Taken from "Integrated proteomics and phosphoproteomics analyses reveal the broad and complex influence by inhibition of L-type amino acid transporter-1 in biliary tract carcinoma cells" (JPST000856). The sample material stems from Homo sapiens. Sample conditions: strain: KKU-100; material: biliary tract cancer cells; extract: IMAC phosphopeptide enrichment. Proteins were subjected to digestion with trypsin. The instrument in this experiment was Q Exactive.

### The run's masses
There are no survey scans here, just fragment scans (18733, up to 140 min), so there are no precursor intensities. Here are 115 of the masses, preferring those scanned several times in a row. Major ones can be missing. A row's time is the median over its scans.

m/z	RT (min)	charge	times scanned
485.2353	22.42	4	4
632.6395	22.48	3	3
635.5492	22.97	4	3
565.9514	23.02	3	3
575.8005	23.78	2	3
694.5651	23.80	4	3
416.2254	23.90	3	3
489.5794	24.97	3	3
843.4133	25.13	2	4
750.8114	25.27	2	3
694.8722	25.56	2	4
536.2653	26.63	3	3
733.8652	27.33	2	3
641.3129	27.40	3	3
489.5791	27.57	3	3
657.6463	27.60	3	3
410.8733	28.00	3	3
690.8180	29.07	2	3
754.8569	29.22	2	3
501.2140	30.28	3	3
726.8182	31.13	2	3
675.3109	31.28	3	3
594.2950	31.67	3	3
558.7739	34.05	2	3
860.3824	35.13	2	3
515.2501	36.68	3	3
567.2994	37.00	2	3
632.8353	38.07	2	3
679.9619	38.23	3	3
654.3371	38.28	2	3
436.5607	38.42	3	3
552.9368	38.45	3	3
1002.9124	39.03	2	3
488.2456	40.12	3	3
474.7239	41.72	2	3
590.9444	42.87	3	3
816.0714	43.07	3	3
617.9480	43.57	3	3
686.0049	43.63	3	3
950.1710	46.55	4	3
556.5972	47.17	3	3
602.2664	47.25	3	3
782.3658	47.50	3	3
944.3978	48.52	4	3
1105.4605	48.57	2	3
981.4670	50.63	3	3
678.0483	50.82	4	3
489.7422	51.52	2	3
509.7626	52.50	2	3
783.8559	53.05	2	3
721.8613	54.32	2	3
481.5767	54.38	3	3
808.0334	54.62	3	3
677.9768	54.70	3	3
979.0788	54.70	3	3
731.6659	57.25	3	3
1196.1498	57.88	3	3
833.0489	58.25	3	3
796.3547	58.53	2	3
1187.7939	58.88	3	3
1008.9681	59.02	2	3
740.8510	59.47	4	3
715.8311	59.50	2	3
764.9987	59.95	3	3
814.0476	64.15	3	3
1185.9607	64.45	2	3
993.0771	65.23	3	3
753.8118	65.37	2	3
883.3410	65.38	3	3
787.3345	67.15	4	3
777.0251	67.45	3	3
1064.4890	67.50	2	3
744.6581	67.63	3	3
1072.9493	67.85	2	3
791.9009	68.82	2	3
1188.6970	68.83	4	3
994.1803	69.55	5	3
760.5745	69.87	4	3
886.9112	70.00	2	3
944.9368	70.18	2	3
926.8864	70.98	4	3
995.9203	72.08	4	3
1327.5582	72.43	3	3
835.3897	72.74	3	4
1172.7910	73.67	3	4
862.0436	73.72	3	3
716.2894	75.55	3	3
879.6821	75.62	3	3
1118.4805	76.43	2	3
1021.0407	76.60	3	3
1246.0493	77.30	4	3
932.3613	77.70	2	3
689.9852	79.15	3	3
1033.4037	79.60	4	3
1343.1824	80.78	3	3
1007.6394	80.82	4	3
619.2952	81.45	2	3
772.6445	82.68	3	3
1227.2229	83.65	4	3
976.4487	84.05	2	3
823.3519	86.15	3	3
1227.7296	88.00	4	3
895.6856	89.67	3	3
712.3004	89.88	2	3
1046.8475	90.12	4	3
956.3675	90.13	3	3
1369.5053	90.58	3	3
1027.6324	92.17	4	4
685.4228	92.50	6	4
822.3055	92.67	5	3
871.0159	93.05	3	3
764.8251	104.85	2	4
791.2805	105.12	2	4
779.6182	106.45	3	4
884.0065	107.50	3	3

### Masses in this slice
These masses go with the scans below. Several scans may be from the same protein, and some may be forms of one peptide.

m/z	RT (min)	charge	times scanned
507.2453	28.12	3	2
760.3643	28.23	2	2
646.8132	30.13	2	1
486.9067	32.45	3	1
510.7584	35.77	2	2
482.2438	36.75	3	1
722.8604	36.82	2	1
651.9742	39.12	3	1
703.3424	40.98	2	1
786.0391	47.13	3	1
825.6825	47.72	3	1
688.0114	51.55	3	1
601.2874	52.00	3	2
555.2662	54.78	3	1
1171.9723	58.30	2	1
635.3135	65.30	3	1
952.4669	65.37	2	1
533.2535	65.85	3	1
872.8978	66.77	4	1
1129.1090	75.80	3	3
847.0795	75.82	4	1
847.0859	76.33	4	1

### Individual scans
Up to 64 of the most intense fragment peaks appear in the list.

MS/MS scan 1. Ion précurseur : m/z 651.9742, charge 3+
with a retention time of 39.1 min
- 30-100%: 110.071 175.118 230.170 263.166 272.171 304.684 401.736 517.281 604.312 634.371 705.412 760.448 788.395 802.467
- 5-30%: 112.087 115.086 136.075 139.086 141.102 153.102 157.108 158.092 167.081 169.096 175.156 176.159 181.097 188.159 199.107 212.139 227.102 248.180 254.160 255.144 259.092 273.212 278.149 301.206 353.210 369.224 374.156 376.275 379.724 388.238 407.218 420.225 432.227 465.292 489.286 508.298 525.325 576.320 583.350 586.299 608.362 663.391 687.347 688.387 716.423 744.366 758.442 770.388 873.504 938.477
Top candidate: (+229.16)-ASESTT(+79.97)PAPPT(+79.97)PRPR
Reliability: good
Alternatives: (+229.16)-ASEST(+79.97)TPAPPT(+79.97)PRPR (speculative)
Fragment annotation (best match):
y1: 175.118
y2: 272.171
y4: 525.325
y4^2: 263.166
b1: 301.206
b2: 388.238
b3: 517.281
b4: 604.312
y1-H2O: 157.108
y1-NH3: 158.092
y2-H2O: 254.160
y2-NH3: 255.144
y4-NH3: 508.298
y5-H3PO4: 608.362
y5-H3PO4^2: 304.684
y6-H3PO4: 705.412
y6-H3PO4^2: 353.210
y7-H3PO4: 802.467
y7-H3PO4^2: 401.736
y8-H3PO4: 873.504
b4-H2O: 586.299
b5-H2O: 687.347
b6-H3PO4: 788.395
a1: 273.212
a3: 489.286
a4: 576.320
internal PA-CO: 141.102
internal PA: 169.096
R-NH3 immonium: 112.087
tag ion: 230.170

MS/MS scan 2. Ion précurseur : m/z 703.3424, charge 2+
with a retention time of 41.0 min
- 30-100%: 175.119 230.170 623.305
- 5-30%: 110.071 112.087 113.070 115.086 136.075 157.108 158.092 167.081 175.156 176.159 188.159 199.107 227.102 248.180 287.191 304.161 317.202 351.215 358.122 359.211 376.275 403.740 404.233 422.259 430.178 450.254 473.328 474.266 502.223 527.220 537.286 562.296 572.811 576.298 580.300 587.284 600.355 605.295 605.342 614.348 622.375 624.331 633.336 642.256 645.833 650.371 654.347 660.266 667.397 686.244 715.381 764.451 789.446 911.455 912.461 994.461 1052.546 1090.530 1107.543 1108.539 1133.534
Top candidate: (+229.16)-GYSIRS(+79.97)EER
Reliability: good
Fragment annotation:
y1: 175.119
y2: 304.161
b1: 287.191
b2: 450.254
b3: 537.286
b4: 650.371
b5^2: 403.740
y1-H2O: 157.108
y1-NH3: 158.092
y4-H3PO4: 502.223
b5-NH3: 789.446
a2: 422.259
a4: 622.375
parent-H3PO4^2: 654.347
R-NH3 immonium: 112.087
Y immonium: 136.075
tag ion: 230.170

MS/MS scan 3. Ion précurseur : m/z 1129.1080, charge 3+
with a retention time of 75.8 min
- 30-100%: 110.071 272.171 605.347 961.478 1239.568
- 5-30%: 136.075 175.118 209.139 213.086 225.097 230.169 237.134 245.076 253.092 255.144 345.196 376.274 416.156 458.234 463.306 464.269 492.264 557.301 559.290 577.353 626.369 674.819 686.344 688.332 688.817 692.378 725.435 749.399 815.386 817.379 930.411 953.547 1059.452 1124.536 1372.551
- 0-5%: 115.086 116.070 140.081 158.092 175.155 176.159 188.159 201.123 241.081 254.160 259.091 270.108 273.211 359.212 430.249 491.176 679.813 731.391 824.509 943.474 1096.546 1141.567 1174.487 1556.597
Top candidate: (+229.16)-DFLSGPDYDHVTGS(+79.97)DS(+79.97)EDEDEEVGEPR
Reliability: fair
Alternatives: (+229.16)-DFLSGPDYDHVT(+79.97)GSDS(+79.97)EDEDEEVGEPR (speculative)
Fragment annotation (best match):
y1: 175.118
y2: 272.171
y4: 458.234
y5: 557.301
y6: 686.344
y7: 815.386
y8: 930.411
y9: 1059.452
y10: 1174.487
b1: 345.196
b2: 492.264
b3: 605.347
b4: 692.378
b5: 749.399
b7: 961.478
b8: 1124.536
b9: 1239.568
b10^2: 688.817
b13^2: 817.379
y1-NH3: 158.092
y2-H2O: 254.160
y2-NH3: 255.144
y12-H3PO4: 1372.551
b5-H2O: 731.391
b7-H2O: 943.474
b10-H2O^2: 679.813
a2: 464.269
a3: 577.353
a8: 1096.546
internal LS: 201.123
internal HV-CO: 209.139
internal PD: 213.086
internal DH-CO: 225.097
internal HV: 237.134
internal EE-H2O: 241.081
internal ED: 245.076
internal DH: 253.092
internal EE: 259.091
internal GPD: 270.108
internal YDH: 416.156
internal PDYD: 491.176
H immonium: 110.071
Y immonium: 136.075
tag ion: 230.169

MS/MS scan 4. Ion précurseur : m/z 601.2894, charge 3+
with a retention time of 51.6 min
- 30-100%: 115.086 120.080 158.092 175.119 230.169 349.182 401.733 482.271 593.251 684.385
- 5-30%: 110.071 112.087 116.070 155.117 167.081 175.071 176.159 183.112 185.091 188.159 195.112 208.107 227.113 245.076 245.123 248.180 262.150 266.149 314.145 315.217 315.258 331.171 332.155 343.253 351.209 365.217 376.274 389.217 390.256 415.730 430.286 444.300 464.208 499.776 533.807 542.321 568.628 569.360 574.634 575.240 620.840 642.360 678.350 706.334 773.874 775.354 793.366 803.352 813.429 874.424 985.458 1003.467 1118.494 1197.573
Top candidate: (+229.16)-ISRDEVS(+79.97)LEDSSR
Reliability: firm
Fragment annotation:
y1: 175.119
y2: 262.150
y3: 349.182
y4: 464.208
y5: 593.251
y6: 706.334
b1: 343.253
b2: 430.286
b4^2: 351.209
b5^2: 415.730
y1-NH3: 158.092
y2-NH3: 245.123
y3-H2O: 331.171
y3-NH3: 332.155
y5-H2O: 575.240
y7-H3PO4: 775.354
y8-H3PO4: 874.424
y9-H3PO4: 1003.467
y10-H3PO4: 1118.494
b3-NH3: 569.360
b4-NH3: 684.385
b5-NH3: 813.429
b7-H3PO4^2: 499.776
b9-H3PO4^2: 620.840
b10-H3PO4^2: 678.350
a1: 315.258
parent-H3PO4^3: 568.628
internal SS: 175.071
internal DE: 245.076
R-NH3 immonium: 112.087
tag ion: 230.169

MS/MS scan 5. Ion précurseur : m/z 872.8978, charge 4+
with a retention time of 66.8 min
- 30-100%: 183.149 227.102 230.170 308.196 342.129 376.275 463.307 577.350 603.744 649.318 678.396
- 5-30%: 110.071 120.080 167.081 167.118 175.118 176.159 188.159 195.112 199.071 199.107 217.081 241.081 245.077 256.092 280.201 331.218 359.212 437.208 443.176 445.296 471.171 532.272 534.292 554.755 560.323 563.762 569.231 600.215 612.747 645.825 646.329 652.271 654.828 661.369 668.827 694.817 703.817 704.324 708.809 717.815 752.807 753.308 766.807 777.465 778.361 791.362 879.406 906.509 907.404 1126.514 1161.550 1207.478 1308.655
Top candidate: (+229.16)-EREC(+57.02)S(+79.97)PS(+79.97)SPLPPLPEDEEGSEVTNSK(+229.16)
Reliability: tentative
Alternatives: (+229.16)-EREC(+57.02)S(+79.97)PSS(+79.97)PLPPLPEDEEGSEVTNSK(+229.16) (tentative)
Fragment annotation (best match):
y1: 376.275
y2: 463.307
y3: 577.350
y4: 678.396
y5: 777.465
y6: 906.509
y10: 1308.655
y10^2: 654.828
b1: 359.212
b10^2: 766.807
y2-H2O: 445.296
y3-NH3: 560.323
y4-NH3: 661.369
y10-H2O^2: 645.825
b5-H3PO4^2: 437.208
b7-H3PO4^2: 569.231
b8-H3PO4^2: 612.747
b10-H3PO4^2: 717.815
a1: 331.218
internal PP-CO: 167.118
internal PP: 195.112
internal SE-H2O: 199.071
internal PE-CO: 199.107
internal SE: 217.081
internal PE: 227.102
internal ED: 245.077
internal PLP: 308.196
internal PED: 342.129
internal PEDE: 471.171
internal PPLPE: 534.292
internal PEDEE: 600.215
internal PPLPED: 649.318
tag ion: 230.170
y10-H2O^2+i: 646.329

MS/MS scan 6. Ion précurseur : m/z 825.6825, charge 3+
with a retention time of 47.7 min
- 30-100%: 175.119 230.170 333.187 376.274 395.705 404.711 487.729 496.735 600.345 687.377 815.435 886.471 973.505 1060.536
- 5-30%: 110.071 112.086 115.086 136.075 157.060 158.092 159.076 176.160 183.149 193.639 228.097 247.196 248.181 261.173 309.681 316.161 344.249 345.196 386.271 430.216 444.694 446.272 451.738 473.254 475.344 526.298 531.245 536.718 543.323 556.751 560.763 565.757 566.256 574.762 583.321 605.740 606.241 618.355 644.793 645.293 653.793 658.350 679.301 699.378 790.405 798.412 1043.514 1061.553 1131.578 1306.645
Top candidate: (+229.16)-RYS(+79.97)GDSDSS(+79.97)ASSAQSGPLGTR
Reliability: speculative
Alternatives: (+229.16)-RYS(+79.97)GDSDS(+79.97)SASSAQSGPLGTR (speculative); (+229.16)-RYS(+79.97)GDS(+79.97)DSSASSAQSGPLGTR (speculative)
Fragment annotation (best match):
y1: 175.119
y3: 333.187
y4: 446.272
y5: 543.323
y6: 600.345
y7: 687.377
y8: 815.435
y9: 886.471
y10: 973.505
y11: 1060.536
y12: 1131.578
b1: 386.271
b1^2: 193.639
b5^2: 444.694
y1-NH3: 158.092
y3-NH3: 316.161
y5-NH3: 526.298
y6-NH3: 583.321
y8-NH3: 798.412
y11-NH3: 1043.514
b3-H3PO4: 618.355
b3-H3PO4^2: 309.681
b5-H3PO4: 790.405
b5-H3PO4^2: 395.705
b7-H3PO4^2: 496.735
b7-H2O^2: 536.718
internal AS: 159.076
R-NH3 immonium: 112.086
Y immonium: 136.075
tag ion: 230.170

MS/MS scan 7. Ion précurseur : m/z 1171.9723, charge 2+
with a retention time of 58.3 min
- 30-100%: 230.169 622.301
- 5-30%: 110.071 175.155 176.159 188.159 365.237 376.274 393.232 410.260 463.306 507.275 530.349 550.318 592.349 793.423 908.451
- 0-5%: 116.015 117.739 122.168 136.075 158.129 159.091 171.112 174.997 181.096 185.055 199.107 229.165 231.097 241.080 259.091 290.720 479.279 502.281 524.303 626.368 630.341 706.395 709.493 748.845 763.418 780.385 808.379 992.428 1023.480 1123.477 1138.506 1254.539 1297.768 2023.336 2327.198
Top candidate: (+229.16)-YNDWS(+79.97)DDDDDSNESK(+229.16)
Reliability: firm
Fragment annotation:
y1: 376.274
y2: 463.306
y3: 592.349
y4: 706.395
y5: 793.423
y6: 908.451
y7: 1023.480
y8: 1138.506
b1: 393.232
b2: 507.275
b3: 622.301
b4: 808.379
b6-H3PO4: 992.428
a1: 365.237
a2: 479.279
a4: 780.385
Y immonium: 136.075
W immonium: 159.091
tag ion: 230.169

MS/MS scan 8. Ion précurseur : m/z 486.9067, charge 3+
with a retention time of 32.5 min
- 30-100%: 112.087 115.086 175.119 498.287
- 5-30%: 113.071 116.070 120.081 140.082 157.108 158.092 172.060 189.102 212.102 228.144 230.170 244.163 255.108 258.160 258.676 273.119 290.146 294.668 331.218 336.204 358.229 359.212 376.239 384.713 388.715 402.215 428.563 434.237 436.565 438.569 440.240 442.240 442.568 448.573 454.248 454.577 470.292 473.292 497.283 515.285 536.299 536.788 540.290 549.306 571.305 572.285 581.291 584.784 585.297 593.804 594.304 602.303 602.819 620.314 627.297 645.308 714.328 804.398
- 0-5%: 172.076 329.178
Top candidate: (+229.16)-ERPSS(+79.97)FRDR
Reliability: tentative
Alternatives: (+229.16)-ERPS(+79.97)SFRDR (tentative)
Fragment annotation (best match):
y1: 175.119
y2: 290.146
b1: 359.212
b2^2: 258.160
y1-H2O: 157.108
y1-NH3: 158.092
y2-NH3: 273.119
b2-NH3: 498.287
b5-H3PO4^2: 384.713
b7-H3PO4^2: 536.299
a1: 331.218
parent-H3PO4^3: 454.248
R-NH3 immonium: 112.087
F immonium: 120.081
tag ion: 230.170

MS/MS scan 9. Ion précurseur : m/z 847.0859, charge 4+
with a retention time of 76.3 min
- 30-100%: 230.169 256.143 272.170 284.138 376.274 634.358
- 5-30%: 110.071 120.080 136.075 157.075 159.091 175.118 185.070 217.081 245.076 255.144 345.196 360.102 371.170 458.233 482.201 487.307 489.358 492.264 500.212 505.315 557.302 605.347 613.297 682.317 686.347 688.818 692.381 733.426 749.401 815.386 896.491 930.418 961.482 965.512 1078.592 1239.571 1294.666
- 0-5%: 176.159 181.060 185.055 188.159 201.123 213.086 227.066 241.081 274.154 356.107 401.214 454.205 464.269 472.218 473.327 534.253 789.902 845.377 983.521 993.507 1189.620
Top candidate: (+229.16)-DFLSGPDYDHVTGS(+79.97)DS(+79.97)EDEDEEVGEPR
Reliability: tentative
Alternatives: (+229.16)-DFLSGPDYDHVT(+79.97)GSDS(+79.97)EDEDEEVGEPR (speculative); (+229.16)-DFLSGPDYDHVT(+79.97)GS(+79.97)DSEDEDEEVGEPR (speculative)
Fragment annotation (best match):
y1: 175.118
y2: 272.170
y3: 401.214
y4: 458.233
y5: 557.302
y6: 686.347
y7: 815.386
y8: 930.418
b1: 345.196
b2: 492.264
b3: 605.347
b4: 692.381
b5: 749.401
b7: 961.482
b9: 1239.571
b10^2: 688.818
y2-NH3: 255.144
a2: 464.269
internal DED: 360.102
H immonium: 110.071
F immonium: 120.080
Y immonium: 136.075
tag ion: 230.169

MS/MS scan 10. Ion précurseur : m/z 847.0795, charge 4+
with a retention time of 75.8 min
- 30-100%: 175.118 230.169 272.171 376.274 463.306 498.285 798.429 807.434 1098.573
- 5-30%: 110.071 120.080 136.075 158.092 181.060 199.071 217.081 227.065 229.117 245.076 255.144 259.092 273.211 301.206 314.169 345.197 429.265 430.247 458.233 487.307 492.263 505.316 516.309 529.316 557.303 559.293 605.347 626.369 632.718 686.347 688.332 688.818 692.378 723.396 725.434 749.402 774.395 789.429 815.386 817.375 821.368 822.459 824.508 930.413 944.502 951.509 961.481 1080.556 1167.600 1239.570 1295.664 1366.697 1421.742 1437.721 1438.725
Top candidate: (+229.16)-DFLSGPDYDHVTGS(+79.97)DS(+79.97)EDEDEEVGEPR
Reliability: tentative
Alternatives: (+229.16)-DFLSGPDYDHVT(+79.97)GS(+79.97)DSEDEDEEVGEPR (speculative); (+229.16)-DFLSGPDYDHVT(+79.97)GSDS(+79.97)EDEDEEVGEPR (speculative)
Fragment annotation (best match):
y1: 175.118
y2: 272.171
y4: 458.233
y5: 557.303
y6: 686.347
y7: 815.386
y8: 930.413
b1: 345.197
b2: 492.263
b3: 605.347
b4: 692.378
b5: 749.402
b7: 961.481
b9: 1239.570
b10^2: 688.818
y1-NH3: 158.092
y2-NH3: 255.144
H immonium: 110.071
F immonium: 120.080
Y immonium: 136.075
tag ion: 230.169

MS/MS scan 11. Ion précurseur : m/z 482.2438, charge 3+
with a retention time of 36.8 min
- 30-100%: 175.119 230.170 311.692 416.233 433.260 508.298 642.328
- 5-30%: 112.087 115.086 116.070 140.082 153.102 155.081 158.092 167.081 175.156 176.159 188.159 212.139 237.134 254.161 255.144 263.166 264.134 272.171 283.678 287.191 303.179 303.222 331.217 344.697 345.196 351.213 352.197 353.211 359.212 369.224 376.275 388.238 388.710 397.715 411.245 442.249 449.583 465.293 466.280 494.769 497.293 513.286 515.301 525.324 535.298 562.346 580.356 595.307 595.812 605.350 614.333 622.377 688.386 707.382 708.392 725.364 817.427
Top candidate: (+229.16)-EGPET(+79.97)PPRPR
Reliability: firm
Fragment annotation:
y1: 175.119
y2: 272.171
y4: 525.324
y4^2: 263.166
y5: 622.377
y5^2: 311.692
b1: 359.212
b2: 416.233
b3: 513.286
b4: 642.328
y1-NH3: 158.092
y2-H2O: 254.161
y2-NH3: 255.144
y3-NH3: 411.245
y4-NH3: 508.298
y5-NH3: 605.350
y5-NH3^2: 303.179
y6-H3PO4^2: 353.211
y9-H3PO4^2: 494.769
b5-H3PO4: 725.364
a1: 331.217
a2: 388.238
a4: 614.333
parent-H3PO4^3: 449.583
internal GP: 155.081
internal PPR: 351.213
R-NH3 immonium: 112.087
tag ion: 230.170

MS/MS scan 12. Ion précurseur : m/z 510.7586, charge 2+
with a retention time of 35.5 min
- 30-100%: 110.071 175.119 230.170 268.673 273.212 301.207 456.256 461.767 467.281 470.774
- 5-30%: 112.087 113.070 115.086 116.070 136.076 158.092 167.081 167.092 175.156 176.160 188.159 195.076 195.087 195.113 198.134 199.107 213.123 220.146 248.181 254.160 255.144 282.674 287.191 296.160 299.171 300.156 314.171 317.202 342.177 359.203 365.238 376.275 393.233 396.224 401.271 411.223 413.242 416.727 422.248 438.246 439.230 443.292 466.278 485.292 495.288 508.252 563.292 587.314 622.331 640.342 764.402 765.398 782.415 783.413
Top candidate: (+229.16)-APS(+79.97)PPSR
Reliability: fair
Fragment annotation:
y1: 175.119
y3: 359.203
y4: 456.256
b1: 301.207
y1-NH3: 158.092
y3-NH3: 342.177
y4-H2O: 438.246
y4-NH3: 439.230
y6-H3PO4: 622.331
b3-H3PO4: 467.281
a1: 273.212
parent-H3PO4^2: 461.767
R-NH3 immonium: 112.087
tag ion: 230.170

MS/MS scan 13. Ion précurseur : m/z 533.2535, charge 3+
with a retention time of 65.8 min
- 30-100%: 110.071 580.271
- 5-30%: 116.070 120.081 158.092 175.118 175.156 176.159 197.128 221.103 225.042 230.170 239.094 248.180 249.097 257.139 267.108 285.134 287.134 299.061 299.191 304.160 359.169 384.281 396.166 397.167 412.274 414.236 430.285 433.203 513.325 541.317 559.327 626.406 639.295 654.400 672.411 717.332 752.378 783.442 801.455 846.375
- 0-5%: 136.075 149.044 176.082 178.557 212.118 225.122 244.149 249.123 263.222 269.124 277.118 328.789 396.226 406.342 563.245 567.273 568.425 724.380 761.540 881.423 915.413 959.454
Top candidate: (+229.16)-S(+79.97)IELEHFEER
Reliability: firm
Fragment annotation:
y1: 175.118
y2: 304.160
y3: 433.203
y4: 580.271
y5: 717.332
y5^2: 359.169
y6: 846.375
y7: 959.454
b1: 397.167
b3: 639.295
b4: 752.378
b5: 881.423
y1-NH3: 158.092
y2-NH3: 287.134
y4-NH3: 563.245
b2-H3PO4: 412.274
b3-H3PO4: 541.317
b4-H3PO4: 654.400
b5-H3PO4: 783.442
a4: 724.380
internal EH-H2O: 249.097
internal FE-CO: 249.123
internal HF-CO: 257.139
internal EH: 267.108
internal FE: 277.118
internal HF: 285.134
H immonium: 110.071
F immonium: 120.081
tag ion: 230.170

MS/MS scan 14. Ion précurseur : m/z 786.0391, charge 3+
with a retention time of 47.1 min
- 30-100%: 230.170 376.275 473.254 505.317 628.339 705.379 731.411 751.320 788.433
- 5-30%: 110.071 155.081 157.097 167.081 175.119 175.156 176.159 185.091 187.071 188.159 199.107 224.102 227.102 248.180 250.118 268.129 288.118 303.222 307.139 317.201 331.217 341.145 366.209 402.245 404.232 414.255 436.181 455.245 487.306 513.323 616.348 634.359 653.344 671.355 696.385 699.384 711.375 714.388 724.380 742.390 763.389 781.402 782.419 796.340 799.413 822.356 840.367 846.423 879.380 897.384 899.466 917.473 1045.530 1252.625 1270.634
Top candidate: (+229.16)-SSS(+79.97)PTAGPSTEGAEGPEEK(+229.16)
Reliability: firm
Fragment annotation:
y1: 376.275
y2: 505.317
y3: 634.359
y4: 731.411
y4^2: 366.209
y5: 788.433
y6: 917.473
y8: 1045.530
b1: 317.201
b2: 404.232
b6: 840.367
b7: 897.384
y2-H2O: 487.306
y3-H2O: 616.348
y4-NH3: 714.388
y6-H2O: 899.466
b3-H3PO4: 473.254
b5-H3PO4: 671.355
b5-H2O: 751.320
b6-H3PO4: 742.390
b6-H2O: 822.356
b7-H3PO4: 799.413
b7-H2O: 879.380
internal GP: 155.081
internal PS-CO: 157.097
internal PS-H2O: 167.081
internal PS: 185.091
internal EG: 187.071
internal PT: 199.107
internal PE: 227.102
internal TEG: 288.118
tag ion: 230.170

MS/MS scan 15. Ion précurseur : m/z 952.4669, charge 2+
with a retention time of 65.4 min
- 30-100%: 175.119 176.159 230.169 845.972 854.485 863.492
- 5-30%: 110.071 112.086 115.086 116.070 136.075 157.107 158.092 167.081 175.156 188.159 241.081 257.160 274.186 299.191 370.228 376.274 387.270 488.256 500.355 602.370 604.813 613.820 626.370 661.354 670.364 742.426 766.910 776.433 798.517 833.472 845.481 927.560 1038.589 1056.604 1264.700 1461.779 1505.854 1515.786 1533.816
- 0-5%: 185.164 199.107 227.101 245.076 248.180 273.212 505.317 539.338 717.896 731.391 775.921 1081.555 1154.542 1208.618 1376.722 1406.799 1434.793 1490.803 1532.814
Top candidate: (+229.16)-S(+79.97)QS(+79.97)REEQAVLLVR
Reliability: firm
Fragment annotation:
y1: 175.119
y2: 274.186
y3: 387.270
y4: 500.355
y7: 798.517
y8: 927.560
y9: 1056.604
y1-H2O: 157.107
y1-NH3: 158.092
y2-NH3: 257.160
y9-H2O: 1038.589
R-NH3 immonium: 112.086
tag ion: 230.169

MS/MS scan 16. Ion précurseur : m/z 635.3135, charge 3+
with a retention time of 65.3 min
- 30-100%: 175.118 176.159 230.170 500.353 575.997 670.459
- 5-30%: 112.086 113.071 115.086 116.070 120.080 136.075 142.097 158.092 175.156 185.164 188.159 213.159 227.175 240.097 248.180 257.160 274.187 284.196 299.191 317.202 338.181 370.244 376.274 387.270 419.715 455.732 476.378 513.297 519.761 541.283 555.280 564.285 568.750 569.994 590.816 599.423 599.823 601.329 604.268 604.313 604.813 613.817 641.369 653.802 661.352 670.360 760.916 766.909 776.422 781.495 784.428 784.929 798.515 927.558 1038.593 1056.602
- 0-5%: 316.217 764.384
The same neutral mass as scan 15, at another charge and at about the same time. The peaks in common include scan 15's y1, y2, y3, y4, y7, y8 and y9.
Top candidate: (+229.16)-S(+79.97)QS(+79.97)REEQAVLLVR
Reliability: firm
Fragment annotation:
y1: 175.118
y2: 274.187
y3: 387.270
y4: 500.353
y5: 599.423
y6: 670.459
y7: 798.515
y8: 927.558
y9: 1056.602
y1-NH3: 158.092
y2-NH3: 257.160
y3-NH3: 370.244
y7-NH3: 781.495
y9-H2O: 1038.593
y11-H3PO4^2: 641.369
b7-H3PO4^2: 568.750
b8-H3PO4^2: 604.268
b9-H3PO4^2: 653.802
internal VL-CO: 185.164
internal VL: 213.159
internal LL: 227.175
internal AVL: 284.196
R-NH3 immonium: 112.086
tag ion: 230.170

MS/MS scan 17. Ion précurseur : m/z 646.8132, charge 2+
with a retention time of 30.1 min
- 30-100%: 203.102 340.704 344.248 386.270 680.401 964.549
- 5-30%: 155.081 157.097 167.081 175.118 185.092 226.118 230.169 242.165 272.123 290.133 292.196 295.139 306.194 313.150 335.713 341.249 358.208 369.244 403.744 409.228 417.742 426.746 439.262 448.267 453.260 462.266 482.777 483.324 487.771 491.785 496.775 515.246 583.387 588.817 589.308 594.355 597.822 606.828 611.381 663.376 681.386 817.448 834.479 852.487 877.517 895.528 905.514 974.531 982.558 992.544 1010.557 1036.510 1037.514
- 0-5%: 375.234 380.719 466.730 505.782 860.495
Top candidate: (+229.16)-RPQS(+79.97)PGASPS
Reliability: firm
Fragment annotation:
y2: 203.102
y3: 290.133
y6: 515.246
b1: 386.270
b2: 483.324
b3: 611.381
b6^2: 466.730
y2-H2O: 185.092
y3-H2O: 272.123
b3-NH3: 594.355
b4-H3PO4: 680.401
b6-H3PO4: 834.479
b6-H3PO4^2: 417.742
b7-H3PO4: 905.514
b7-H3PO4^2: 453.260
b8-H3PO4: 992.544
b8-H3PO4^2: 496.775
a3: 583.387
parent-H3PO4^2: 597.822
internal PG: 155.081
internal PQ: 226.118
internal PGAS: 313.150
tag ion: 230.169

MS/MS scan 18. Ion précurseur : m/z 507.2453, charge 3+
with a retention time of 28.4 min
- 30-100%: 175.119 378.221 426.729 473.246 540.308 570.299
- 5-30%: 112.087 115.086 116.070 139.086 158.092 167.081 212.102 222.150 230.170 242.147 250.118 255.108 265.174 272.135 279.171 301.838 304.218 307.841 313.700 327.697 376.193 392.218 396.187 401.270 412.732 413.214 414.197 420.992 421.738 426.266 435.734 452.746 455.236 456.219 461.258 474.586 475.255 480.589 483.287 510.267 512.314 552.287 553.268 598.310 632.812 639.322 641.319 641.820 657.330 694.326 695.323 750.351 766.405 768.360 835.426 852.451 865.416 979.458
Top candidate: (+229.16)-GRGGPES(+79.97)PPSNR
Reliability: firm
Fragment annotation:
y1: 175.119
y3: 376.193
y4: 473.246
y5: 570.299
b2^2: 222.150
b4^2: 279.171
b5^2: 327.697
b6^2: 392.218
y1-NH3: 158.092
y2-NH3: 272.135
y4-H2O: 455.236
y4-NH3: 456.219
y5-H2O: 552.287
y5-NH3: 553.268
y6-H3PO4: 639.322
y7-H3PO4: 768.360
y8-H3PO4: 865.416
y10-H3PO4: 979.458
b2-NH3: 426.266
b3-NH3: 483.287
b3-NH3^2: 242.147
b4-NH3: 540.308
b6-NH3: 766.405
b7-H3PO4: 852.451
b7-H3PO4^2: 426.729
b8-H3PO4^2: 475.255
parent-H3PO4^3: 474.586
internal GGP: 212.102
internal PPSN: 396.187
R-NH3 immonium: 112.087
tag ion: 230.170

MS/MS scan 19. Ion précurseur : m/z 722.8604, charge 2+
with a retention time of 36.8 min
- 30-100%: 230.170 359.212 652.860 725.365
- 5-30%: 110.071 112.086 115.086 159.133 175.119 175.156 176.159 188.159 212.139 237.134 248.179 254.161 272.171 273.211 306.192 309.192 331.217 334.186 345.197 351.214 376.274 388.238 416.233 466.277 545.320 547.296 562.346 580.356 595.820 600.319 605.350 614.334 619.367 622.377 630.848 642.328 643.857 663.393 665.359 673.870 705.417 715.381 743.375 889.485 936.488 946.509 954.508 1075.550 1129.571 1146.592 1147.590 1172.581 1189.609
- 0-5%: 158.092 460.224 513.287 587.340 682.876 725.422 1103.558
The same neutral mass as scan 11, in a different charge state and at about the same time. Shared peaks include scan 11's b1, b2, b3, b4, y1, y2 and y5.
Top candidate: (+229.16)-EGPET(+79.97)PPRPR
Reliability: firm
Fragment annotation:
y1: 175.119
y2: 272.171
y5: 622.377
b1: 359.212
b2: 416.233
b3: 513.287
b4: 642.328
y1-NH3: 158.092
y2-H2O: 254.161
y5-NH3: 605.350
y6-H3PO4: 705.417
b5-H3PO4: 725.365
a1: 331.217
a2: 388.238
a4: 614.334
parent-H3PO4^2: 673.870
internal PPR: 351.214
R-NH3 immonium: 112.086
tag ion: 230.170

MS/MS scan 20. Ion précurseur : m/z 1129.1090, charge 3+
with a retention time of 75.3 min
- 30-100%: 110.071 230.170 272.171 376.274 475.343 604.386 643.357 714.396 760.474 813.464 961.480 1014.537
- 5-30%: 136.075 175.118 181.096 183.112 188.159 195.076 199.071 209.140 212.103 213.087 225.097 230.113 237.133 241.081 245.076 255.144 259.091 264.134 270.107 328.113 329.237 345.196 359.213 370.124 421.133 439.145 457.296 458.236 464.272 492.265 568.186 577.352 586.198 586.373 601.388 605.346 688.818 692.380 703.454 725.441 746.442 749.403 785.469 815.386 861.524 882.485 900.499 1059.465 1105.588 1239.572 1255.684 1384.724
Top candidate: (+229.16)-DFLSGPDYDHVT(+79.97)GSDS(+79.97)EDEDEEVGEPR
Reliability: tentative
Alternatives: (+229.16)-DFLSGPDYDHVTGS(+79.97)DS(+79.97)EDEDEEVGEPR (speculative); (+229.16)-DFLSGPDYDHVT(+79.97)GS(+79.97)DSEDEDEEVGEPR (speculative)
Fragment annotation (best match):
y1: 175.118
y2: 272.171
y4: 458.236
y7: 815.386
y9: 1059.465
b1: 345.196
b2: 492.265
b3: 605.346
b4: 692.380
b5: 749.403
b7: 961.480
b9: 1239.572
b10^2: 688.818
y2-NH3: 255.144
a2: 464.272
a3: 577.352
internal GPD: 270.107
H immonium: 110.071
Y immonium: 136.075
tag ion: 230.170

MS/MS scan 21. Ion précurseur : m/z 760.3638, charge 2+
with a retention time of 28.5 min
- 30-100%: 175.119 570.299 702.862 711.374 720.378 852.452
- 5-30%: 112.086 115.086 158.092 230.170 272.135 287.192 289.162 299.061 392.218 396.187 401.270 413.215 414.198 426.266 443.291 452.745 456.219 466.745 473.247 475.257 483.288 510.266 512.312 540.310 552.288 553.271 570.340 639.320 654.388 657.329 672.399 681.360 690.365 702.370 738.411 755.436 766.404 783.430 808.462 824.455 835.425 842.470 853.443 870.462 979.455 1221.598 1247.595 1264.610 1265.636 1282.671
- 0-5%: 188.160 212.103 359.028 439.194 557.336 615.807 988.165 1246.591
The same neutral mass as scan 18, at another charge and at about the same time. Recurring here: that scan's b6^2, y1, y4 and y5.
Top candidate: (+229.16)-GRGGPES(+79.97)PPSNR
Reliability: firm
Fragment annotation:
y1: 175.119
y2: 289.162
y4: 473.247
y5: 570.299
b1: 287.192
b2: 443.291
b4: 557.336
b5: 654.388
b6: 783.430
b6^2: 392.218
y1-NH3: 158.092
y2-NH3: 272.135
y4-NH3: 456.219
y5-H2O: 552.288
y5-NH3: 553.271
y6-H3PO4: 639.320
y10-H3PO4: 979.455
b2-NH3: 426.266
b3-NH3: 483.288
b4-NH3: 540.310
b6-NH3: 766.404
b7-H3PO4: 852.452
b8-H3PO4^2: 475.257
a6: 755.436
parent-H3PO4^2: 711.374
internal GGP: 212.103
internal PPSN: 396.187
R-NH3 immonium: 112.086
tag ion: 230.170

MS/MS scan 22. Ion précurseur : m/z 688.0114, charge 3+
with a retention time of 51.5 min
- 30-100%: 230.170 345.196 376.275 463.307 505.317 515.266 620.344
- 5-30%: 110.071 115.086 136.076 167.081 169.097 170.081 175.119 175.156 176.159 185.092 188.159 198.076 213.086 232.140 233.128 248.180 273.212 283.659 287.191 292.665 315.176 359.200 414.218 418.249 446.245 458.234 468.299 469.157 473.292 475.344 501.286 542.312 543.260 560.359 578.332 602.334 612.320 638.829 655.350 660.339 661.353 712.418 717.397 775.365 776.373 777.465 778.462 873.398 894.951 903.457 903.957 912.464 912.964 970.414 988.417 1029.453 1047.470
Top candidate: (+229.16)-DS(+79.97)EELEDK(+229.16)DSK(+229.16)
Reliability: firm
Fragment annotation:
y1: 376.275
y2: 463.307
y3: 578.332
y4^2: 468.299
b1: 345.196
b2-H3PO4: 414.218
b3-H3PO4: 543.260
b7-H3PO4: 1029.453
parent-H3PO4^3: 655.350
tag ion: 230.170

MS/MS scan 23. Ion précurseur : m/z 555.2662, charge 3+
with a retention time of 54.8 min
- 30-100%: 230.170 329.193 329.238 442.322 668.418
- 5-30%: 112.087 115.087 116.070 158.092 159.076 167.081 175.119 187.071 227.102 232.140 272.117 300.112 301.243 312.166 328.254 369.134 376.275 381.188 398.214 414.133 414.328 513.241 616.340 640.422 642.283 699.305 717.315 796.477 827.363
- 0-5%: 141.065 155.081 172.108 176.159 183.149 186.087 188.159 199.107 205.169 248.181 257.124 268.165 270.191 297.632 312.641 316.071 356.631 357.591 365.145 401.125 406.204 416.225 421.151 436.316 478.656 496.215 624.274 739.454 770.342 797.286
Top candidate: (+229.16)-VLPEAGAGEDS(+79.97)PGR
Reliability: firm
Fragment annotation:
y1: 175.119
y2: 232.140
y3: 329.193
y7: 797.286
b1: 329.238
b2: 442.322
b4: 668.418
b5: 739.454
b6: 796.477
y1-NH3: 158.092
y3-NH3: 312.166
y4-H3PO4: 398.214
y5-H3PO4: 513.241
y5-H3PO4^2: 257.124
y6-H3PO4: 642.283
y7-H3PO4: 699.305
y8-H3PO4: 770.342
y9-H3PO4: 827.363
a1: 301.243
a2: 414.328
a4: 640.422
internal PG: 155.081
internal GE-CO: 159.076
internal GAG: 186.087
internal GE: 187.071
internal PE-CO: 199.107
internal PE: 227.102
R-NH3 immonium: 112.087
tag ion: 230.170

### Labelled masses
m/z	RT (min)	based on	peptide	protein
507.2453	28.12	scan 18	(+229.16)-GRGGPES(+79.97)PPSNR	SYDE1
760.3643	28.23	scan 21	(+229.16)-GRGGPES(+79.97)PPSNR	SYDE1
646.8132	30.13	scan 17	(+229.16)-RPQS(+79.97)PGASPS	SPEN
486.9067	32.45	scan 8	(+229.16)-ERPSS(+79.97)FRDR (site uncertain)	PNISR
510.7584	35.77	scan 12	(+229.16)-APS(+79.97)PPSR (uncertain)	GPRIN1, if the peptide is right
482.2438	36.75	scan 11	(+229.16)-EGPET(+79.97)PPRPR	GAS2L1
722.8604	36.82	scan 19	(+229.16)-EGPET(+79.97)PPRPR	GAS2L1
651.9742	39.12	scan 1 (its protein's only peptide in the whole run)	(+229.16)-ASESTT(+79.97)PAPPT(+79.97)PRPR (site uncertain)	MICALL1 (rests on one peptide)
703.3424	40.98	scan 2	(+229.16)-GYSIRS(+79.97)EER	ZNF318
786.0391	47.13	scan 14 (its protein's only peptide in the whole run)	(+229.16)-SSS(+79.97)PTAGPSTEGAEGPEEK(+229.16)	KDM2B (rests on one peptide)
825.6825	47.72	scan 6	(+229.16)-RYS(+79.97)GDSDSS(+79.97)ASSAQSGPLGTR (site uncertain)	GAS2L1
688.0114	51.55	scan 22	(+229.16)-DS(+79.97)EELEDK(+229.16)DSK(+229.16)	EIF5B
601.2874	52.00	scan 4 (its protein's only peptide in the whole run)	(+229.16)-ISRDEVS(+79.97)LEDSSR	STIM2 (rests on one peptide)
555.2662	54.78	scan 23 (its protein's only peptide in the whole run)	(+229.16)-VLPEAGAGEDS(+79.97)PGR	THAP3 (rests on one peptide)
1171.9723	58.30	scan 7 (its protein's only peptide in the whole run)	(+229.16)-YNDWS(+79.97)DDDDDSNESK(+229.16)	ARMCX3 (rests on one peptide)
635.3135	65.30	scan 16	(+229.16)-S(+79.97)QS(+79.97)REEQAVLLVR	GAS2L1
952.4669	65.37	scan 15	(+229.16)-S(+79.97)QS(+79.97)REEQAVLLVR	GAS2L1
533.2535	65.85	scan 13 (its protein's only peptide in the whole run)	(+229.16)-S(+79.97)IELEHFEER	DCLK2 (rests on one peptide)
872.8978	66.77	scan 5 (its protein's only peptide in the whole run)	(+229.16)-EREC(+57.02)S(+79.97)PS(+79.97)SPLPPLPEDEEGSEVTNSK(+229.16) (site uncertain)	LIN37 (rests on one peptide)
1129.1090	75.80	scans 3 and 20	(+229.16)-DFLSGPDYDHVTGS(+79.97)DS(+79.97)EDEDEEVGEPR (site uncertain)	SYDE1
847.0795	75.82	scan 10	(+229.16)-DFLSGPDYDHVTGS(+79.97)DS(+79.97)EDEDEEVGEPR (site uncertain)	SYDE1
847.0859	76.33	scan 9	(+229.16)-DFLSGPDYDHVTGS(+79.97)DS(+79.97)EDEDEEVGEPR (site uncertain)	SYDE1

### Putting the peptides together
- Scans 3, 9, 10, 18, 20 and 21: 2 peptides of Rho GTPase-activating protein SYDE1 (SYDE1, Q6ZW31). These scans cover residues 639-650 and 668-694 of its 735 residues.
- Scans 6, 11, 15, 16 and 19: 3 peptides of GAS2-like protein 1 (GAS2L1, Q99501). These scans cover residues 330-339, 350-370 and 436-448 of its 681 residues.